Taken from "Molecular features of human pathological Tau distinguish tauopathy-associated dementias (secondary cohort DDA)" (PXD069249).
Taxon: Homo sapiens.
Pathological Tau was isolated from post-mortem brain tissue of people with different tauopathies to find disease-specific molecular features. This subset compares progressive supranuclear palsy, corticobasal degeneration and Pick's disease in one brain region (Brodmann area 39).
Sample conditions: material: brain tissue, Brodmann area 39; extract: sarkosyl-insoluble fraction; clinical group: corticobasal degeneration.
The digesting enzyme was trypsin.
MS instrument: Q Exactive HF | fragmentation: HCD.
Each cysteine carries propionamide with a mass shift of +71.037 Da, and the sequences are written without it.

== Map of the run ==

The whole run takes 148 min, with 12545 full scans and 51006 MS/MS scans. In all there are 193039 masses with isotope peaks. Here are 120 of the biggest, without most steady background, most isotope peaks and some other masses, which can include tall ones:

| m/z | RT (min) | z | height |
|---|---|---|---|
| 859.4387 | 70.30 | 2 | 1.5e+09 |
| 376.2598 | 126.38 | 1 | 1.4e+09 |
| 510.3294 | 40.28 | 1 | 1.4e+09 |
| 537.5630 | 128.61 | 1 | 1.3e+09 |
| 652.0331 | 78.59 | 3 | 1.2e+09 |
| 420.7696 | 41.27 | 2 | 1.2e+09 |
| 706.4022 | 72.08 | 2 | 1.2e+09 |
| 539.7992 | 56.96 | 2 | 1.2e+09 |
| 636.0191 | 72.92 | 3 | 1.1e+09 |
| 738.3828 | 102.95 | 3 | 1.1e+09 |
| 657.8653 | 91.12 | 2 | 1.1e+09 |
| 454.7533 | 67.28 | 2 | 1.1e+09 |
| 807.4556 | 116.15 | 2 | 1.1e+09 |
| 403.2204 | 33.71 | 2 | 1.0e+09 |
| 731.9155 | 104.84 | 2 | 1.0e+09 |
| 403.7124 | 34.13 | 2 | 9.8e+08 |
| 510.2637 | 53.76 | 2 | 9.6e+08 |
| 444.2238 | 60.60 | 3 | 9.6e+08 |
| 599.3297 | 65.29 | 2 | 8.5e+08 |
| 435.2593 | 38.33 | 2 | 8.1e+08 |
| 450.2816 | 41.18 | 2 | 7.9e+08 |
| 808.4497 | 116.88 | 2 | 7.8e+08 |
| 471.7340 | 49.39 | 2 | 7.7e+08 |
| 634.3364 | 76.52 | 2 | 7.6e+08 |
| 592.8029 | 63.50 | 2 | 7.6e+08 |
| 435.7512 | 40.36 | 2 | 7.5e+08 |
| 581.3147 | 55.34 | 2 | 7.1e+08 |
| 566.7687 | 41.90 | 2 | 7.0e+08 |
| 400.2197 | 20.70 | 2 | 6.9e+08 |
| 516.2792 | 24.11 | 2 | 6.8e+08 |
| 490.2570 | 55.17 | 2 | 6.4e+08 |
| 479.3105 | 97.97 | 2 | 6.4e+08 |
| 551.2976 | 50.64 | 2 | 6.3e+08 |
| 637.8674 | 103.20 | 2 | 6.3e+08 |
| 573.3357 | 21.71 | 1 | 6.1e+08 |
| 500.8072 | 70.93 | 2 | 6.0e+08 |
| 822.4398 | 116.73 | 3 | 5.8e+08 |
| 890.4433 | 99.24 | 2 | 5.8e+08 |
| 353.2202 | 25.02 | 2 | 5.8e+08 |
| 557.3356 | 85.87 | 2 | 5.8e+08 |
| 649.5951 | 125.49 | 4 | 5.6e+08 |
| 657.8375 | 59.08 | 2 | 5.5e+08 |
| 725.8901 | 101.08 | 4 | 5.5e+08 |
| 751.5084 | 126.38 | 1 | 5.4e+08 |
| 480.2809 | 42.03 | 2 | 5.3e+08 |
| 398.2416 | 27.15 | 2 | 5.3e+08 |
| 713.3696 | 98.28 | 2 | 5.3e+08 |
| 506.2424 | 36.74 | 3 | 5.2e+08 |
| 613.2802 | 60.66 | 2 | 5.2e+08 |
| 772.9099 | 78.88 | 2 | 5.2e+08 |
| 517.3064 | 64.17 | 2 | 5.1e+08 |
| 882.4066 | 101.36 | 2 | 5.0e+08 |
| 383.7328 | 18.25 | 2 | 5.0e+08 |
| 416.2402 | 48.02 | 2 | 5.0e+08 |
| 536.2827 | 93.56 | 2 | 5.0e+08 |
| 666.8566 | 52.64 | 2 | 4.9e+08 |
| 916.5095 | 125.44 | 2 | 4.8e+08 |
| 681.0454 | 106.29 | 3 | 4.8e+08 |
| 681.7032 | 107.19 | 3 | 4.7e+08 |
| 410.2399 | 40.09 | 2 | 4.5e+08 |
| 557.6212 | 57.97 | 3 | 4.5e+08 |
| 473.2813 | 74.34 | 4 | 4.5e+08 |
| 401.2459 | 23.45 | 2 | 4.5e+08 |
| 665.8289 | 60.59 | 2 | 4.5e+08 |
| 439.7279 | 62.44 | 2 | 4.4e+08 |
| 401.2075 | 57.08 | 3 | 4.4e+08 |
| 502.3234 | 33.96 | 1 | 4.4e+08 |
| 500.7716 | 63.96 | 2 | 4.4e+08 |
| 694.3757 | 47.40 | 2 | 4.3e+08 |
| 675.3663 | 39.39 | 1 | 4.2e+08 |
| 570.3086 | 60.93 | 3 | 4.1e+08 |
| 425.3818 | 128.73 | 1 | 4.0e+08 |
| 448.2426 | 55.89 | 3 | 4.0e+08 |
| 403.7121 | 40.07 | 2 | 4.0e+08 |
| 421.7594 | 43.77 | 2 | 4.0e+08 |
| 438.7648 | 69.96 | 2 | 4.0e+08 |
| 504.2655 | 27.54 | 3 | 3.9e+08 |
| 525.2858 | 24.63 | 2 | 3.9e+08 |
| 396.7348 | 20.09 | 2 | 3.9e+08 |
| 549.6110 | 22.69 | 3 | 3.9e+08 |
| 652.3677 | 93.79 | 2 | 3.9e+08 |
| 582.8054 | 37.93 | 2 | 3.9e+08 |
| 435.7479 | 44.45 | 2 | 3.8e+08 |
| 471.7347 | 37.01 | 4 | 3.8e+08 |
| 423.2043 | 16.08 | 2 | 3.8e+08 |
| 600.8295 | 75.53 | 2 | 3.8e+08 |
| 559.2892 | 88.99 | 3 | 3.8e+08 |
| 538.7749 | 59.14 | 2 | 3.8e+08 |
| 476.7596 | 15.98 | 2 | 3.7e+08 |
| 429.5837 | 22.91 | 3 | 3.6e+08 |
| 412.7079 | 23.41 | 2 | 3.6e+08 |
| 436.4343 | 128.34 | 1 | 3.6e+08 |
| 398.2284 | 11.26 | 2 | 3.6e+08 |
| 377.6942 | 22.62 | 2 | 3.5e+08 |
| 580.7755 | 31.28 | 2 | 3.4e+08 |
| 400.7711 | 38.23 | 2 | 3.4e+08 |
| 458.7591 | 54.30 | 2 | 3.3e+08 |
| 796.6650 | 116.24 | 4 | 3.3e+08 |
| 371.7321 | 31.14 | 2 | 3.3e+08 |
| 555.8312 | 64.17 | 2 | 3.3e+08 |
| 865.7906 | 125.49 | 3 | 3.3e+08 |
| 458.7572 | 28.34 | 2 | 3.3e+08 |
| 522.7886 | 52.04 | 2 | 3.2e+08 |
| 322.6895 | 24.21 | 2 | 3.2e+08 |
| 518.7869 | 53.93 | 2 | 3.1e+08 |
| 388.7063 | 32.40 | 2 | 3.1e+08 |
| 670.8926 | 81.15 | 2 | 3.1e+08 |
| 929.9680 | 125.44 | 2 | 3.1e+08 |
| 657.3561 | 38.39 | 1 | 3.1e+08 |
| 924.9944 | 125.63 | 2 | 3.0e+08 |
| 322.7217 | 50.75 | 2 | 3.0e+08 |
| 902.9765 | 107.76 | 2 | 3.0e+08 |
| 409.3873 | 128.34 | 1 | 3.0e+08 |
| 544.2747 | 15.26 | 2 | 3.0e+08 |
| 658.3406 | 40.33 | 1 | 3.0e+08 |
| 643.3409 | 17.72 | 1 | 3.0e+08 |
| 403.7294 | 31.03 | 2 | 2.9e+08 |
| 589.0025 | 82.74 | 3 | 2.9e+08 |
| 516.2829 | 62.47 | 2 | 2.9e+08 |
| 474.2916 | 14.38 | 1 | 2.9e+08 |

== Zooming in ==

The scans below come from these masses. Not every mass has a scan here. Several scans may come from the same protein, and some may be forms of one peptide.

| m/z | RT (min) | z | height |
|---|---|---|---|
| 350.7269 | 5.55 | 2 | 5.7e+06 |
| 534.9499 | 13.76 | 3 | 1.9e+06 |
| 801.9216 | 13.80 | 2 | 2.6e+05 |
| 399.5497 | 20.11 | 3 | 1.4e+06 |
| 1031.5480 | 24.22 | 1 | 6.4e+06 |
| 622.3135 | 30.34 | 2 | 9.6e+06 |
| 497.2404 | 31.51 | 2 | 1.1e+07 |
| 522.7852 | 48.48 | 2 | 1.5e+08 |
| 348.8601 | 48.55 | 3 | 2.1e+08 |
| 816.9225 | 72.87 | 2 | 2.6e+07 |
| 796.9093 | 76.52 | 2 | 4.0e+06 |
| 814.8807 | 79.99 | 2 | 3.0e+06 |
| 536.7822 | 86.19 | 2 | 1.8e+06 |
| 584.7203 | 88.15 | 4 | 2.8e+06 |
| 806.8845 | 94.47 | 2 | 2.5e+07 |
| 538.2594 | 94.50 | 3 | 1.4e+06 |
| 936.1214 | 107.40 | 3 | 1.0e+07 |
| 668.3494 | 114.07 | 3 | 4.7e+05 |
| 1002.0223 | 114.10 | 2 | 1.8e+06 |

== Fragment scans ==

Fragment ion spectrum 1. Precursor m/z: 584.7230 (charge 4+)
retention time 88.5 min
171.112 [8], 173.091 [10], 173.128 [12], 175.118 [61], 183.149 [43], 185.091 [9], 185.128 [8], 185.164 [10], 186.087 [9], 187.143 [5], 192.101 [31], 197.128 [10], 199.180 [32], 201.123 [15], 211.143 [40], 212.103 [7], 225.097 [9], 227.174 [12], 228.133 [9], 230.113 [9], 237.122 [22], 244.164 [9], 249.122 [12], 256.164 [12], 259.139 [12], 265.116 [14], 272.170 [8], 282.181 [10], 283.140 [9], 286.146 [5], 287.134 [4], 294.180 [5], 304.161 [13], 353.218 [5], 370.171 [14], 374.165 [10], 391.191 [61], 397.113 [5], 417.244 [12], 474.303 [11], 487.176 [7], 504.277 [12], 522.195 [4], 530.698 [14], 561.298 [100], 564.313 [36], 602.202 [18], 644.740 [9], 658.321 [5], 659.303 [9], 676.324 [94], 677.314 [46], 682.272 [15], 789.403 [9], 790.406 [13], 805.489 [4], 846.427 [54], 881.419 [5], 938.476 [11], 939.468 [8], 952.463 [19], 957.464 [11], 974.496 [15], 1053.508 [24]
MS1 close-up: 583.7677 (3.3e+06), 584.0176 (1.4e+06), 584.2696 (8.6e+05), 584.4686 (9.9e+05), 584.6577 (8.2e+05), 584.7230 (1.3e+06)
Fragment ions: no assignments
Shortlist: unassigned

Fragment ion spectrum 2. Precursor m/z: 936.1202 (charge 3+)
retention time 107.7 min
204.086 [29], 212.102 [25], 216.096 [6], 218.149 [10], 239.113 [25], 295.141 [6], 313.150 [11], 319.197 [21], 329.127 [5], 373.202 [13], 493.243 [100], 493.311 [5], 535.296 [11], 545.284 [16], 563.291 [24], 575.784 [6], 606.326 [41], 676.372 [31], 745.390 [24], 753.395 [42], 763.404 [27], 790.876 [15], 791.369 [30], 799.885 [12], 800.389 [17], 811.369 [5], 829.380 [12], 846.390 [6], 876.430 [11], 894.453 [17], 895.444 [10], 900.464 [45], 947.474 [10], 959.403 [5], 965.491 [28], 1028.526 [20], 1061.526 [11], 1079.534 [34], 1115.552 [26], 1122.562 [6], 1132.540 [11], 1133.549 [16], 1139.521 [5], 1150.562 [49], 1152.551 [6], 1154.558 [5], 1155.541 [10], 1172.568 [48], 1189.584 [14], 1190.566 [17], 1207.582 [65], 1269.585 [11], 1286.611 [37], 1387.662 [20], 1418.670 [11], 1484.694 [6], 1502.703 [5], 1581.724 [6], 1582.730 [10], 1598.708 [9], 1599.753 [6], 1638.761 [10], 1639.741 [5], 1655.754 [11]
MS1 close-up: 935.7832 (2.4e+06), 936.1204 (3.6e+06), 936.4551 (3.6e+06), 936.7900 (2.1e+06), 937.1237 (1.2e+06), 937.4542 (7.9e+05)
Fragment ions: y2 +AK = 218.149; y3 +T = 319.197; y4 +C = 493.243; y5 +I = 606.326; y6 +F = 753.395; y7 +F = 900.464; y8 +Q = 1028.526; y9 +S = 1115.552; y10 +G = 1172.568; y11 +N = 1286.611; y12 +T = 1387.662; y14^2 +PN = 799.885; b2 +HT = 239.113; b6 = 563.291; b7 +L = 676.372; b8 +S = 763.404; b9 +M = 894.453; b10 +A = 965.491; b11 +N = 1079.534; b12 +A = 1150.562; b12^2 = 575.784; b13 +G = 1207.582; b15 +PN = 1418.670; y10-18 = 1154.558; y10-17 = 1155.541; y11-17 = 1269.585; y13-17 = 1484.694; y14-17 = 1581.724; y14-18^2 = 790.876; y14-17^2 = 791.369; y15-17 = 1638.761; b6-18 = 545.284; b8-18 = 745.390; b8-18^2 = 373.202; b9-18 = 876.430; b10-18 = 947.474; b11-18 = 1061.526; b12-18 = 1132.540; b12-17 = 1133.549; b13-18 = 1189.584; b13-17 = 1190.566; b16-17 = 1502.703; a6 = 535.296; a12 = 1122.562; internal PN = 212.102; internal NT = 216.096; internal FF = 295.141; internal PNT = 313.150; y14^2 iso1 = 800.389; y14-17 iso1 = 1582.730
Shortlist:
1. HTGPGILSMANAGPNTNGSQFFICTAK selected as M+1 [75%]
2. HTGPGILSMANAGPN(+0.98)TNGSQFFICTAK [15%]
The extra dalton could be deamidation or an isotope peak.

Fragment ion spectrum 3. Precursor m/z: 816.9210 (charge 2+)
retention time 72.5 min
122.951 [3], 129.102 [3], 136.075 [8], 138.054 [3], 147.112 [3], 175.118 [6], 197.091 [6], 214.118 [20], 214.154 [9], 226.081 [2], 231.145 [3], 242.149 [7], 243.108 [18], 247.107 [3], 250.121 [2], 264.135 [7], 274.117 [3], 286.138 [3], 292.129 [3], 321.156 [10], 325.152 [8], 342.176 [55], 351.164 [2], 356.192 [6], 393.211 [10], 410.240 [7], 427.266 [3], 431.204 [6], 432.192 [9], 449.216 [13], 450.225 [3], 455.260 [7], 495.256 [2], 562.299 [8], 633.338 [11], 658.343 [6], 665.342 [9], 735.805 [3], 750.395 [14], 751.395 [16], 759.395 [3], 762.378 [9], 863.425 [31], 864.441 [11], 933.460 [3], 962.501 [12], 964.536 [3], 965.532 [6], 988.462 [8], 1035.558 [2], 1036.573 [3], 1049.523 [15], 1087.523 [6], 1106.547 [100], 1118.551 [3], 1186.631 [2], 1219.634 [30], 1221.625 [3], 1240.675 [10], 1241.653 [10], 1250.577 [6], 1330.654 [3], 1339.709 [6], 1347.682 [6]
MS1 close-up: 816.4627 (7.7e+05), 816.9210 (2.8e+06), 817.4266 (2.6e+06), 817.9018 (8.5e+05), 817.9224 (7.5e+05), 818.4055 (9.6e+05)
Fragment ions: no assignments
Shortlist: no peptide assigned

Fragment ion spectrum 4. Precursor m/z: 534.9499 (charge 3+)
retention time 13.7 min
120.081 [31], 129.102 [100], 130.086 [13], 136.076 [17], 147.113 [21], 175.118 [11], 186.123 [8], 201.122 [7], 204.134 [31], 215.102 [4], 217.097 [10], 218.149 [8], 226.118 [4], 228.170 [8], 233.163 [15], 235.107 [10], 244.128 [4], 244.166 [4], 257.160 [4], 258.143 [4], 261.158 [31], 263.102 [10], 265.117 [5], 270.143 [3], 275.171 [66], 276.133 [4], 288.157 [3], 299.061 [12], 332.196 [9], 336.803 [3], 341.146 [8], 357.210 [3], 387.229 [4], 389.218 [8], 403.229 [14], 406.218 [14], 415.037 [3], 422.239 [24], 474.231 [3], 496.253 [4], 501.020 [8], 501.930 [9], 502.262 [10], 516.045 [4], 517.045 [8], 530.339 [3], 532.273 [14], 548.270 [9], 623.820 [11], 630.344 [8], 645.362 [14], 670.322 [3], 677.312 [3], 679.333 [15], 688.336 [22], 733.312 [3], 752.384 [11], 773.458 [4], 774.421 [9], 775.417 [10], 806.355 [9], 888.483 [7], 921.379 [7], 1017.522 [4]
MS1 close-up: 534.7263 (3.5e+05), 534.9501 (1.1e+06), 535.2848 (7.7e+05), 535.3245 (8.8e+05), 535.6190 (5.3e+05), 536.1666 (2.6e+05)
Fragment ions: y1 +K = 147.113; y2 +A = 218.149; y5 +GGA = 403.229; y6 +E = 532.273; y7 +L = 645.362; y8 +K = 773.458; y8^2 = 387.229; y9 +D = 888.483; y10 +E = 1017.522; y12^2 +TQ = 623.820; y13^2 +E = 688.336; y14^2 +K = 752.384; y14^3 = 501.930; b2 +VK = 228.170; b3 +E = 357.210; y1-18 = 129.102; y1-17 = 130.086; y2-17 = 201.122; y13-18^2 = 679.333; y14^3 iso1 = 502.262
Shortlist:
1. VKETQEDKLEGGAAK [99%]

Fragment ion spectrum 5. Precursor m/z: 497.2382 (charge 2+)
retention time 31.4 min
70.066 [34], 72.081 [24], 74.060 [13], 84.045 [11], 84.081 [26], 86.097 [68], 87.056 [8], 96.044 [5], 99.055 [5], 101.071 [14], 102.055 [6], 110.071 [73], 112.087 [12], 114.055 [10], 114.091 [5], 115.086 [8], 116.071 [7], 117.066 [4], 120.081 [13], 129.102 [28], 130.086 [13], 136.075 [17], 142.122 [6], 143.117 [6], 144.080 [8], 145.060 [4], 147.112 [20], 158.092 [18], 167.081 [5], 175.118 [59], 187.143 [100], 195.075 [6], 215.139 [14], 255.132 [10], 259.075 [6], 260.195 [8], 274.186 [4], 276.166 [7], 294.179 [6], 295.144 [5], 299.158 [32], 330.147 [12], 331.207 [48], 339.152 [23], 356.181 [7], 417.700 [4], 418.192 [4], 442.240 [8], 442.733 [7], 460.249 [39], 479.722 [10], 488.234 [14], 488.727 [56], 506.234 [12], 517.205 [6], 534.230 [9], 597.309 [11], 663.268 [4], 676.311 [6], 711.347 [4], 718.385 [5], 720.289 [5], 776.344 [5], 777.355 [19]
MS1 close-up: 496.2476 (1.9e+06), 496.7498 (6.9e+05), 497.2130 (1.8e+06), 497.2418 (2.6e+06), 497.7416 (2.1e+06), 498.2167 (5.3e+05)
Fragment ions: y1 +R = 175.118; y4 +M(+15.99)SP = 506.234; b4 = 488.234; y1-17 = 158.092; y4-64 = 442.240; a1 = 102.055; prec-17^2 = 488.727; immonium P = 70.066; immonium T = 74.060; immonium E-18 = 84.045; immonium K-17 = 84.081; immonium R-17 = 112.087
Shortlist:
1. EKTEM(+15.99)SPR [40%]

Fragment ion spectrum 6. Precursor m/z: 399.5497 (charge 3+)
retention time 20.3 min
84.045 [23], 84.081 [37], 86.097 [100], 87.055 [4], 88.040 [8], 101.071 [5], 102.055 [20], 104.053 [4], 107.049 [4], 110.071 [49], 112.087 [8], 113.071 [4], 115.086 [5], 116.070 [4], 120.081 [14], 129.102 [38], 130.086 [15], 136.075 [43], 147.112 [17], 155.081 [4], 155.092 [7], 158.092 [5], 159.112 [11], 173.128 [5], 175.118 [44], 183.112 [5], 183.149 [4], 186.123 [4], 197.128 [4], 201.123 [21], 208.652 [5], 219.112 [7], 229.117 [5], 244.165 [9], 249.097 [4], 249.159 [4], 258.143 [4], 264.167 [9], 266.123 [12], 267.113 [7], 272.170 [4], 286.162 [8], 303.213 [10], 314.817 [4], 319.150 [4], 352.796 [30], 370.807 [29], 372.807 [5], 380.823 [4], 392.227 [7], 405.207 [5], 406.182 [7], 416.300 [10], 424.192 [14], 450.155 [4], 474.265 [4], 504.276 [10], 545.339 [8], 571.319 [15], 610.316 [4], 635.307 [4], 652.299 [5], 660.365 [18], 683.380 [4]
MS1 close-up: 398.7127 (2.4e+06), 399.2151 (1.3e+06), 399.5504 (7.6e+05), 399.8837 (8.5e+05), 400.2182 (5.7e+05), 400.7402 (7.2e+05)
Fragment ions: y1 +R = 175.118; y2 +K = 303.213; y3 +L = 416.300; y3^2 = 208.652; y4 +E = 545.339; y5 +S(+27.99) = 660.365; b2 +HQ = 266.123; b4 +AS = 424.192; b6 +IS(+27.99) = 652.299; y1-17 = 158.092; y4-18^2 = 264.167; b2-17 = 249.097; b3-18 = 319.150; b4-18 = 406.182; immonium E-18 = 84.045; immonium K-17 = 84.081; immonium L/I = 86.097; immonium Q = 101.071; immonium E = 102.055; immonium H = 110.071; immonium R-17 = 112.087
Shortlist:
1. HQASIS(+27.99)ELKR [90%]

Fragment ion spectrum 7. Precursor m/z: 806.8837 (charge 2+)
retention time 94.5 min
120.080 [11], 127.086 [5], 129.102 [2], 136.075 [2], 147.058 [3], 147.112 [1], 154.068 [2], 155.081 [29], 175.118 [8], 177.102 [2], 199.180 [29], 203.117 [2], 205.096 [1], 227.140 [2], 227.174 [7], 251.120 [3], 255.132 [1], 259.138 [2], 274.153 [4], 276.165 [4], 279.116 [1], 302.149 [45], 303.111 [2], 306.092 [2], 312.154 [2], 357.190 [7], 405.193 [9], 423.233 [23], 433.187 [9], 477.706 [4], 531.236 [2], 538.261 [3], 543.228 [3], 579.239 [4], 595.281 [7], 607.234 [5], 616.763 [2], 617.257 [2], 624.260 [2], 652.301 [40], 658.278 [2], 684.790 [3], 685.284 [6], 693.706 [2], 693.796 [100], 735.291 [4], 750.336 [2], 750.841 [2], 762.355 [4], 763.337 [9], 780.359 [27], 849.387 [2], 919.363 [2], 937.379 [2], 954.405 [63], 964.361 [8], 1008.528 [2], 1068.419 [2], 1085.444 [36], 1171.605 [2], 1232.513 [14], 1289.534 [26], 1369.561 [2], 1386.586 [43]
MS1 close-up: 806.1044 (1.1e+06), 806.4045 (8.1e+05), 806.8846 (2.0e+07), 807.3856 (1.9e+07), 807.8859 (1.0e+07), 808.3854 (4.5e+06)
Fragment ions: y1 +R = 175.118; y2 +T = 276.165; y3 +F = 423.233; y4 +D = 538.261; y5 +G = 595.281; y6 +G = 652.301; y7 +Q = 780.359; y8 +C = 954.405; y8^2 = 477.706; y9 +M = 1085.444; y9^2 = 543.228; y10 +F = 1232.513; y10^2 = 616.763; y11 +G = 1289.534; y12 +P = 1386.586; y12^2 = 693.796; y13^2 +I = 750.336; b2 +II = 227.174; y2-17 = 259.138; y7-18 = 762.355; y7-17 = 763.337; y8-17 = 937.379; y9-17 = 1068.419; y12-17 = 1369.561; y12-18^2 = 684.790; y12-17^2 = 685.284; a2 = 199.180; internal PG-28 = 127.086; internal PG = 155.081; internal GF-28 = 177.102; internal GF = 205.096; internal FM-28 = 251.120; internal FM = 279.116; internal PGF = 302.149; internal CQ = 303.111; internal MC = 306.092; internal PGFM = 433.187; internal PGFMC = 607.234; internal PGFMCQ = 735.291; immonium F = 120.080; y13^2 iso1 = 750.841
Shortlist:
1. IIPGFMCQGGDFTR [99%]

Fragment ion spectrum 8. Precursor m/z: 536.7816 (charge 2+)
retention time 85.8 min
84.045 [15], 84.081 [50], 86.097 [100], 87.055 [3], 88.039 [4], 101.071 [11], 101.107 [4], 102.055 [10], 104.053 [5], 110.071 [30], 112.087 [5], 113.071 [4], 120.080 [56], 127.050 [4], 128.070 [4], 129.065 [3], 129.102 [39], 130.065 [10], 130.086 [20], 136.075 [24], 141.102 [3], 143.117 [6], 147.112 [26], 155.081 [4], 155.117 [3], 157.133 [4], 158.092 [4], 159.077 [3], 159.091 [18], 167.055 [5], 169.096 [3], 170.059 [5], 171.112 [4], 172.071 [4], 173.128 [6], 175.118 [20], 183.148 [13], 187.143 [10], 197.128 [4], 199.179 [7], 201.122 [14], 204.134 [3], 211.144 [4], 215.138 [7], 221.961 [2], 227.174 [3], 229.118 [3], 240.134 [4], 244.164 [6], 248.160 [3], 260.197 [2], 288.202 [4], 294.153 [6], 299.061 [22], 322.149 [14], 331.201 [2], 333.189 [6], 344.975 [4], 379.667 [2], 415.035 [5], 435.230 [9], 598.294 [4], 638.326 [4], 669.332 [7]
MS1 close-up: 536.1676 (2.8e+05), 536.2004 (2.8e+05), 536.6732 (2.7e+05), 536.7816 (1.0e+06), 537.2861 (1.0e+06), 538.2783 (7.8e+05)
Fragment ions: y1 +K = 147.112; y2 +W = 333.189; y5 +YAA = 638.326; b1 +(+27.99)-V = 128.070; b3 +GH = 322.149; b4 +L = 435.230; b5 +Y = 598.294; b6 +A = 669.332; y1-18 = 129.102; y1-17 = 130.086; a3 = 294.153; immonium K-17 = 84.081; immonium L/I = 86.097; immonium K = 101.107; immonium H = 110.071; immonium Y = 136.075; immonium W = 159.091
Shortlist:
1. (+27.99)-VGHLYAAWK [85%]

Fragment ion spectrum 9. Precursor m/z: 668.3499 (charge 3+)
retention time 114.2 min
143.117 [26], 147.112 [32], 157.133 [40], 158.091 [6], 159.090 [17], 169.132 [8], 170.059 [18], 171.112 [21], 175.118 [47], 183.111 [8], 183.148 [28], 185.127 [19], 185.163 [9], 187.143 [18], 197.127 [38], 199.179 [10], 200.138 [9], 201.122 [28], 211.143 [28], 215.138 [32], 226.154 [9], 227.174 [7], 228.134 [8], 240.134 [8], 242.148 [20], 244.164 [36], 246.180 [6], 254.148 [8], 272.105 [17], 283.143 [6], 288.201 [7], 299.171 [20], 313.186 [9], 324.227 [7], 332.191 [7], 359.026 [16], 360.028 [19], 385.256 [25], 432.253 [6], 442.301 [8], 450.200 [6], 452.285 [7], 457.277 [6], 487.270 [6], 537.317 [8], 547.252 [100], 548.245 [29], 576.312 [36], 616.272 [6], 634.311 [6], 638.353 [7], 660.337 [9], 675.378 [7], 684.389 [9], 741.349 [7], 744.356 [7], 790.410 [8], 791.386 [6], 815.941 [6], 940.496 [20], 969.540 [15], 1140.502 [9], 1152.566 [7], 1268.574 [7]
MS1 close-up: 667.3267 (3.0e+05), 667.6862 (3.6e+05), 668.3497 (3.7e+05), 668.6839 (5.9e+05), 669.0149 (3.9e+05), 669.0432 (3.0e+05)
Fragment ions: y1 +K = 147.112; y3 +CE = 450.200; y4 +P = 547.252; y5 +I = 660.337; y9 = 1140.502; b2 +AI = 185.127; b3 +G = 242.148; b4 +A = 313.186; a2 = 157.133; internal GAV = 228.134; internal IQG = 299.171; internal PLI = 324.227; internal PLIQ = 452.285
Shortlist:
1. AIGAVPLIQGEYMIPCEK [99%]

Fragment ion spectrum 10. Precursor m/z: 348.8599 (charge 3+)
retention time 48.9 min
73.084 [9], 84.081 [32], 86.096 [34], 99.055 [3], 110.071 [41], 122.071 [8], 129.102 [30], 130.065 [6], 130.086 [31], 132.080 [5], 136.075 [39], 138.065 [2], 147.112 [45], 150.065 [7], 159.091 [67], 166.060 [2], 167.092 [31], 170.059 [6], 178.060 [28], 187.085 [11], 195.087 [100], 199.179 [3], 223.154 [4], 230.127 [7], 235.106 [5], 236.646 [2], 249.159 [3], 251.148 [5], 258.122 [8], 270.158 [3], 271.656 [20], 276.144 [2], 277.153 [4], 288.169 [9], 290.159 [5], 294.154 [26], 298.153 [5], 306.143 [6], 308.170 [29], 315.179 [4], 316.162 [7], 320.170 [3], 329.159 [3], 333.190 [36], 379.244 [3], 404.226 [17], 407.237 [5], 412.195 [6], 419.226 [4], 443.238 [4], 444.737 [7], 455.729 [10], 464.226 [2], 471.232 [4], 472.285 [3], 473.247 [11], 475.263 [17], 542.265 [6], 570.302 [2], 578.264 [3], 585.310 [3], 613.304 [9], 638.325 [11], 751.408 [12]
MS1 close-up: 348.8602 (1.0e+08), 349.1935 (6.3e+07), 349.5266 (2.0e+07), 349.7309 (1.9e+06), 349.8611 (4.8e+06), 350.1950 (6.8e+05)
Against scan 8, the neutral mass is about 27.99 Da lighter. The peaks in common include that scan's y1, y2 and y5. Moved by the same mass: scan 8's b3 to 294.154, b4 to 407.237, b5 to 570.302.
Fragment ions: y1 +K = 147.112; y2 +W = 333.190; y3 +A = 404.226; y4 +A = 475.263; y5 +Y = 638.325; y6 +L = 751.408; y7^2 +H = 444.737; y8^2 +G = 473.247; b3 +VGH = 294.154; b4 +L = 407.237; b5 +Y = 570.302; y1-17 = 130.086; y2-18 = 315.179; y2-17 = 316.162; b3-18 = 276.144; a2 = 129.102; a4 = 379.244; internal GH-28 = 167.092; internal GH = 195.087; internal HL-28 = 223.154; internal AW-28 = 230.127; internal YA = 235.106; internal LY-28 = 249.159; internal HL = 251.148; internal AW = 258.122; internal LY = 277.153; internal YAA = 306.143; internal GHL = 308.170; internal AAW = 329.159; internal LYAA = 419.226; internal GHLY = 471.232; immonium K-17 = 84.081; immonium L/I = 86.096; immonium H = 110.071; immonium Y = 136.075; immonium W = 159.091
Shortlist:
1. VGHLYAAWK [99%]

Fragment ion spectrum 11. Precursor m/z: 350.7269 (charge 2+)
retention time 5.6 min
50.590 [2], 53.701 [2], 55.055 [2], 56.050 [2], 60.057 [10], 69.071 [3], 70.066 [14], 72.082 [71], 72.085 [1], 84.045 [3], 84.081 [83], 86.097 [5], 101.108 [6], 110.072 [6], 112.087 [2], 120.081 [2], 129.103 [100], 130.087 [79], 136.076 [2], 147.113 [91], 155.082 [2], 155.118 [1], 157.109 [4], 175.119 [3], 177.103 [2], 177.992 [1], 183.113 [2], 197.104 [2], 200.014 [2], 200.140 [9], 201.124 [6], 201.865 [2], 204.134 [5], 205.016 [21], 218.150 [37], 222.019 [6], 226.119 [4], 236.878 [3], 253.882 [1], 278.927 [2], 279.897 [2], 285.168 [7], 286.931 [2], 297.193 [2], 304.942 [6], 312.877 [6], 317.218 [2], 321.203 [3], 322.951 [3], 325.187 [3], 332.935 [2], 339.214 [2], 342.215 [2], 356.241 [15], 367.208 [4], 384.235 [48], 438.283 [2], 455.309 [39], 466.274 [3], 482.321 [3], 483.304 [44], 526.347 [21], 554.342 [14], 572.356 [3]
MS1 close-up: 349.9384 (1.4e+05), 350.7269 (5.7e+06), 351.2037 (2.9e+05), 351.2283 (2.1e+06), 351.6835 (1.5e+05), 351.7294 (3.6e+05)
Fragment ions: y1 +K = 147.113; y2 +A = 218.150; y3 +V = 317.218; b3 +RGA = 285.168; b4 +V = 384.235; b5 +V = 483.304; b6 +A = 554.342; y1-18 = 129.103; y1-17 = 130.087; y2-18 = 200.140; y2-17 = 201.124; b2-17 = 197.104; b4-17 = 367.208; b5-17 = 466.274; a4 = 356.241; a5 = 455.309; a6 = 526.347; prec-17^2 = 342.215; immonium V = 72.082; immonium K-17 = 84.081; immonium K = 101.108; immonium R-17 = 112.087
Shortlist:
1. RGAVVAK [90%]

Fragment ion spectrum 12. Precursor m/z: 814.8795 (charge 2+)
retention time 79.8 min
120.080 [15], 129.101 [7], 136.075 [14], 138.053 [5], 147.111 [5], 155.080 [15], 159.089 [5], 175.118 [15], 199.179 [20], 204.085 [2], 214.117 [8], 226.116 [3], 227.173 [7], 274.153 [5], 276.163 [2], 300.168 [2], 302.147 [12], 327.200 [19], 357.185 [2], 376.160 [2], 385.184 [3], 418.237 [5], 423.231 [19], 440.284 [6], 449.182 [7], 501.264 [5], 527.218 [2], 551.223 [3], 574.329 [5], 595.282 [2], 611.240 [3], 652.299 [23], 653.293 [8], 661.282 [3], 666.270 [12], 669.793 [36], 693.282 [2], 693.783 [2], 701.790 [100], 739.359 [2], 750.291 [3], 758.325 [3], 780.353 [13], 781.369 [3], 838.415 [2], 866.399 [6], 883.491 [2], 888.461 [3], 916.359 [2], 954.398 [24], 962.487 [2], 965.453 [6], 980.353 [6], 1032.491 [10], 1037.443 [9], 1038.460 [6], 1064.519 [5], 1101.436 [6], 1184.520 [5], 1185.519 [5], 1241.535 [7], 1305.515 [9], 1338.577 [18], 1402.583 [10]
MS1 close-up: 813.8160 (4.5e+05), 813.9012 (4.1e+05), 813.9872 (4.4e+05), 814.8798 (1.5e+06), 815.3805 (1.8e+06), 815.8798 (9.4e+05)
Against scan 7, the neutral mass is about 15.99 Da heavier. Recurring here: scan 7's b2, y1, y2, y3, y5, y6, y7 and y8. Shifted by that mass, divided by the ion's charge: scan 7's y9 to 1101.436, y9^2 to 551.223, y11 to 1305.515, y12 to 1402.583, y12^2 to 701.790.
Fragment ions: y1 +R = 175.118; y2 +T = 276.163; y3 +F = 423.231; y5 +GD = 595.282; y6 +G = 652.299; y7 +Q = 780.353; y8 +C = 954.398; y9 +M(+15.99) = 1101.436; y9^2 = 551.223; y11 +GF = 1305.515; y12 +P = 1402.583; y12^2 = 701.790; y13^2 +I = 758.325; b2 +II = 227.173; y9-64 = 1037.443; y12-64 = 1338.577; y12-64^2 = 669.793; y12-17^2 = 693.282; a2 = 199.179; internal PG = 155.080; internal PGF = 302.147; internal PGFM(+15.99) = 449.182; immonium F = 120.080; y12-17^2 iso1 = 693.783
Shortlist:
1. IIPGFM(+15.99)CQGGDFTR [99%]

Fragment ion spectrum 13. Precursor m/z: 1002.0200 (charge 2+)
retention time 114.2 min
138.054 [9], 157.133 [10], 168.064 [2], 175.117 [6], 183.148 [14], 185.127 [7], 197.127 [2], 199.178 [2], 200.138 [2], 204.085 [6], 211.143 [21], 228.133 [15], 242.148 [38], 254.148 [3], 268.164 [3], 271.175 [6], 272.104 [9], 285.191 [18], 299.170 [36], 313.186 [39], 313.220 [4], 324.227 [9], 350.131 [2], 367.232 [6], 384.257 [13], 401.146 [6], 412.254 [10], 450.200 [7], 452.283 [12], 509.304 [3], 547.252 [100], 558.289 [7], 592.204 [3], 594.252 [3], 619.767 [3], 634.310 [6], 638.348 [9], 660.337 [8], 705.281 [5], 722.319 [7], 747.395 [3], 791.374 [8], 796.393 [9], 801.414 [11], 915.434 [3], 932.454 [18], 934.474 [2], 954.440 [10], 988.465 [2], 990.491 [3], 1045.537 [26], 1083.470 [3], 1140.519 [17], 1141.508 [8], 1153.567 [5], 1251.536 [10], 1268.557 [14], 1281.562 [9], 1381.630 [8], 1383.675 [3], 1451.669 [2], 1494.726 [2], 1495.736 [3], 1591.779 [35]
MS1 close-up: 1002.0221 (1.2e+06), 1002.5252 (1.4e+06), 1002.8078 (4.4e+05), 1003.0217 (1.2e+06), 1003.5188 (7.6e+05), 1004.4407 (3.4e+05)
Same neutral mass as scan 9, in a different charge state and at about the same time. Recurring here: scan 9's b2, b3, b4, y3, y4 and y5.
Fragment ions: y3 +CEK = 450.200; y4 +P = 547.252; y5 +I = 660.337; y6 +M = 791.374; y7 +Y = 954.440; y8 +E = 1083.470; y10 +QG = 1268.557; y11 +I = 1381.630; y12 +L = 1494.726; y13 +P = 1591.779; y13^2 = 796.393; b2 +AI = 185.127; b3 +G = 242.148; b4 +A = 313.186; b5 +V = 412.254; b6 +P = 509.304; y10-17 = 1251.536; a2 = 157.133; a4 = 285.191; a5 = 384.257; internal PL-28 = 183.148; internal VP = 197.127; internal PL = 211.143; internal GAV = 228.133; internal AVP = 268.164; internal PC = 272.104; internal IQG = 299.170; internal PLI = 324.227; internal GEY = 350.131; internal PCE = 401.146; internal PLIQ = 452.283; internal PLIQGE = 638.348; y12 iso1 = 1495.736
Shortlist:
1. AIGAVPLIQGEYMIPCEK [99%]

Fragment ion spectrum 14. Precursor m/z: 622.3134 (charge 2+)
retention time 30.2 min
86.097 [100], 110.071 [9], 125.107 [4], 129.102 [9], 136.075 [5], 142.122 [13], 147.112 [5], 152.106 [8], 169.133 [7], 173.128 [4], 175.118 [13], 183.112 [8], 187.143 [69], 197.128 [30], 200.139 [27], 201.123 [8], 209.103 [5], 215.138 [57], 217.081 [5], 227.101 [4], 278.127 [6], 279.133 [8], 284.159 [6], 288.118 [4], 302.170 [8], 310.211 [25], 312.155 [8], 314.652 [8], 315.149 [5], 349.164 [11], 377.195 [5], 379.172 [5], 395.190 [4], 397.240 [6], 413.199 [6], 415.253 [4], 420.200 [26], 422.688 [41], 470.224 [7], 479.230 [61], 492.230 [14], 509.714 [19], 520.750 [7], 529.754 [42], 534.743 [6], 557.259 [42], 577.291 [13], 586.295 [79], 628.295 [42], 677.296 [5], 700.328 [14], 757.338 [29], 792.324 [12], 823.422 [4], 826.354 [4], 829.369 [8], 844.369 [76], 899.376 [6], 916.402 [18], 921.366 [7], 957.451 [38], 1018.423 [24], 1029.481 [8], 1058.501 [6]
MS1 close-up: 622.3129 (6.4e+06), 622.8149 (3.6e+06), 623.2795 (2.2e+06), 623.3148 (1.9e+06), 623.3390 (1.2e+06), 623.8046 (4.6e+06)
Fragment ions: no assignments
Shortlist: no reliable match

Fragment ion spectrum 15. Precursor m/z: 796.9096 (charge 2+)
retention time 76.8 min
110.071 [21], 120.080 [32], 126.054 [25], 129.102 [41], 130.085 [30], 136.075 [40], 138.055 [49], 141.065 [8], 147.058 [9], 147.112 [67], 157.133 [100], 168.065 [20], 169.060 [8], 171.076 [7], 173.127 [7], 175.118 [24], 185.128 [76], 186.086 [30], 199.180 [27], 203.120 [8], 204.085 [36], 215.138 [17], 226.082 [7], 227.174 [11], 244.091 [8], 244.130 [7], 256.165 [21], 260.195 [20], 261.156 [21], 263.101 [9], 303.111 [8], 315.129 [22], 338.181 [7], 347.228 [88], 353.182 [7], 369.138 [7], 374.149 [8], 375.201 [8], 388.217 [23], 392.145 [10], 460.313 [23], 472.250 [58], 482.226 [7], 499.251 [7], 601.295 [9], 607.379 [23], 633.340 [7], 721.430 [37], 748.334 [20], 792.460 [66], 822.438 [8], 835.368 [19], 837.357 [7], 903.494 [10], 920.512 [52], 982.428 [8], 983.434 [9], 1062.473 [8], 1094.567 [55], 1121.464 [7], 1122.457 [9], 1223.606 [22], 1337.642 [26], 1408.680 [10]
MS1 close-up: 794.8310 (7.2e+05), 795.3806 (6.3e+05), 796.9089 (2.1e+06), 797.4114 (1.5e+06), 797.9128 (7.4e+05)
Fragment ions: y1 +K = 147.112; y2 +I = 260.195; y3 +S = 347.228; y4 +I = 460.313; y5 +F = 607.379; y6 +N = 721.430; y7 +A = 792.460; y8 +Q = 920.512; y9 +C = 1094.567; y10 +E = 1223.606; y11 +N = 1337.642; y12 +A = 1408.680; b2 +AI = 185.128; b3 +A = 256.165; b5 +NE = 499.251; y1-18 = 129.102; y1-17 = 130.085; y7-17^2 = 388.217; y8-17 = 903.494; b4-17 = 353.182; b5-17 = 482.226; a2 = 157.133; internal AN = 186.086; internal NE-18 = 226.082; internal NE = 244.091; internal CQ = 303.111; internal ANE = 315.129; internal CQA = 374.149; internal NFI = 375.201; immonium F = 120.080
Shortlist:
1. AIANECQANFISIK [99%]

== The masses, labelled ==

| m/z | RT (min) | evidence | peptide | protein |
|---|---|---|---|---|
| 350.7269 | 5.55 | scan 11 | RGAVVAK | HAPLN2 |
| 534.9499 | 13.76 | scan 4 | VKETQEDKLEGGAAK | EPB41L2 |
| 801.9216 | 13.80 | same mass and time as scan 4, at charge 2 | VKETQEDKLEGGAAK | EPB41L2 |
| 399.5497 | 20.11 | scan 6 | HQASIS(+27.99)ELKR | EPB41L2 |
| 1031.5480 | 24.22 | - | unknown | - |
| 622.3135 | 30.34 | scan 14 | unknown | - |
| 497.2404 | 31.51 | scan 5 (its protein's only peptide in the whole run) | EKTEM(+15.99)SPR (only a guess) | FGFBP1, if the peptide is right (rests on one peptide) |
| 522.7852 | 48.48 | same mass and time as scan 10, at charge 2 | VGHLYAAWK | HAPLN2 |
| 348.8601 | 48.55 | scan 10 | VGHLYAAWK | HAPLN2 |
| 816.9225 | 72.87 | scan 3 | unknown | - |
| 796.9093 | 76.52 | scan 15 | AIANECQANFISIK | VCP |
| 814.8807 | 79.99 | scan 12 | IIPGFM(+15.99)CQGGDFTR | PPIA (or a close relative) |
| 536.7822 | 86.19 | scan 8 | (+27.99)-VGHLYAAWK | HAPLN2 |
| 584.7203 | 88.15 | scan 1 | unknown | - |
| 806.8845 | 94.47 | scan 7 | IIPGFMCQGGDFTR | PPIA (or a close relative) |
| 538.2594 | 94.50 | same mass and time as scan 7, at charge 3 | IIPGFMCQGGDFTR | PPIA (or a close relative) |
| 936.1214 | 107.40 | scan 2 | HTGPGILSMANAGPNTNGSQFFICTAK selected as M+1 (uncertain) | PPIA |
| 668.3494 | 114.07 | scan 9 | AIGAVPLIQGEYMIPCEK | CTSD |
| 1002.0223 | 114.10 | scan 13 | AIGAVPLIQGEYMIPCEK | CTSD |

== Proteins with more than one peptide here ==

- Scans 2, 7 and 12: 2 peptides of Peptidyl-prolyl cis-trans isomerase A (PPIA, P62937). These scans cover residues 56-69 and 92-118 of its 165 residues. 1 of the peptides could also come from a close relative.
- Scans 4 and 6: 2 peptides of Band 4.1-like protein 2 (EPB41L2, O43491). These scans cover residues 177-191 and 644-653 of its 1005 residues.
- Scans 8, 10 and 11: 2 peptides of Hyaluronan and proteoglycan link protein 2 (HAPLN2, Q9GZV7). These scans cover residues 268-283 of its 340 residues.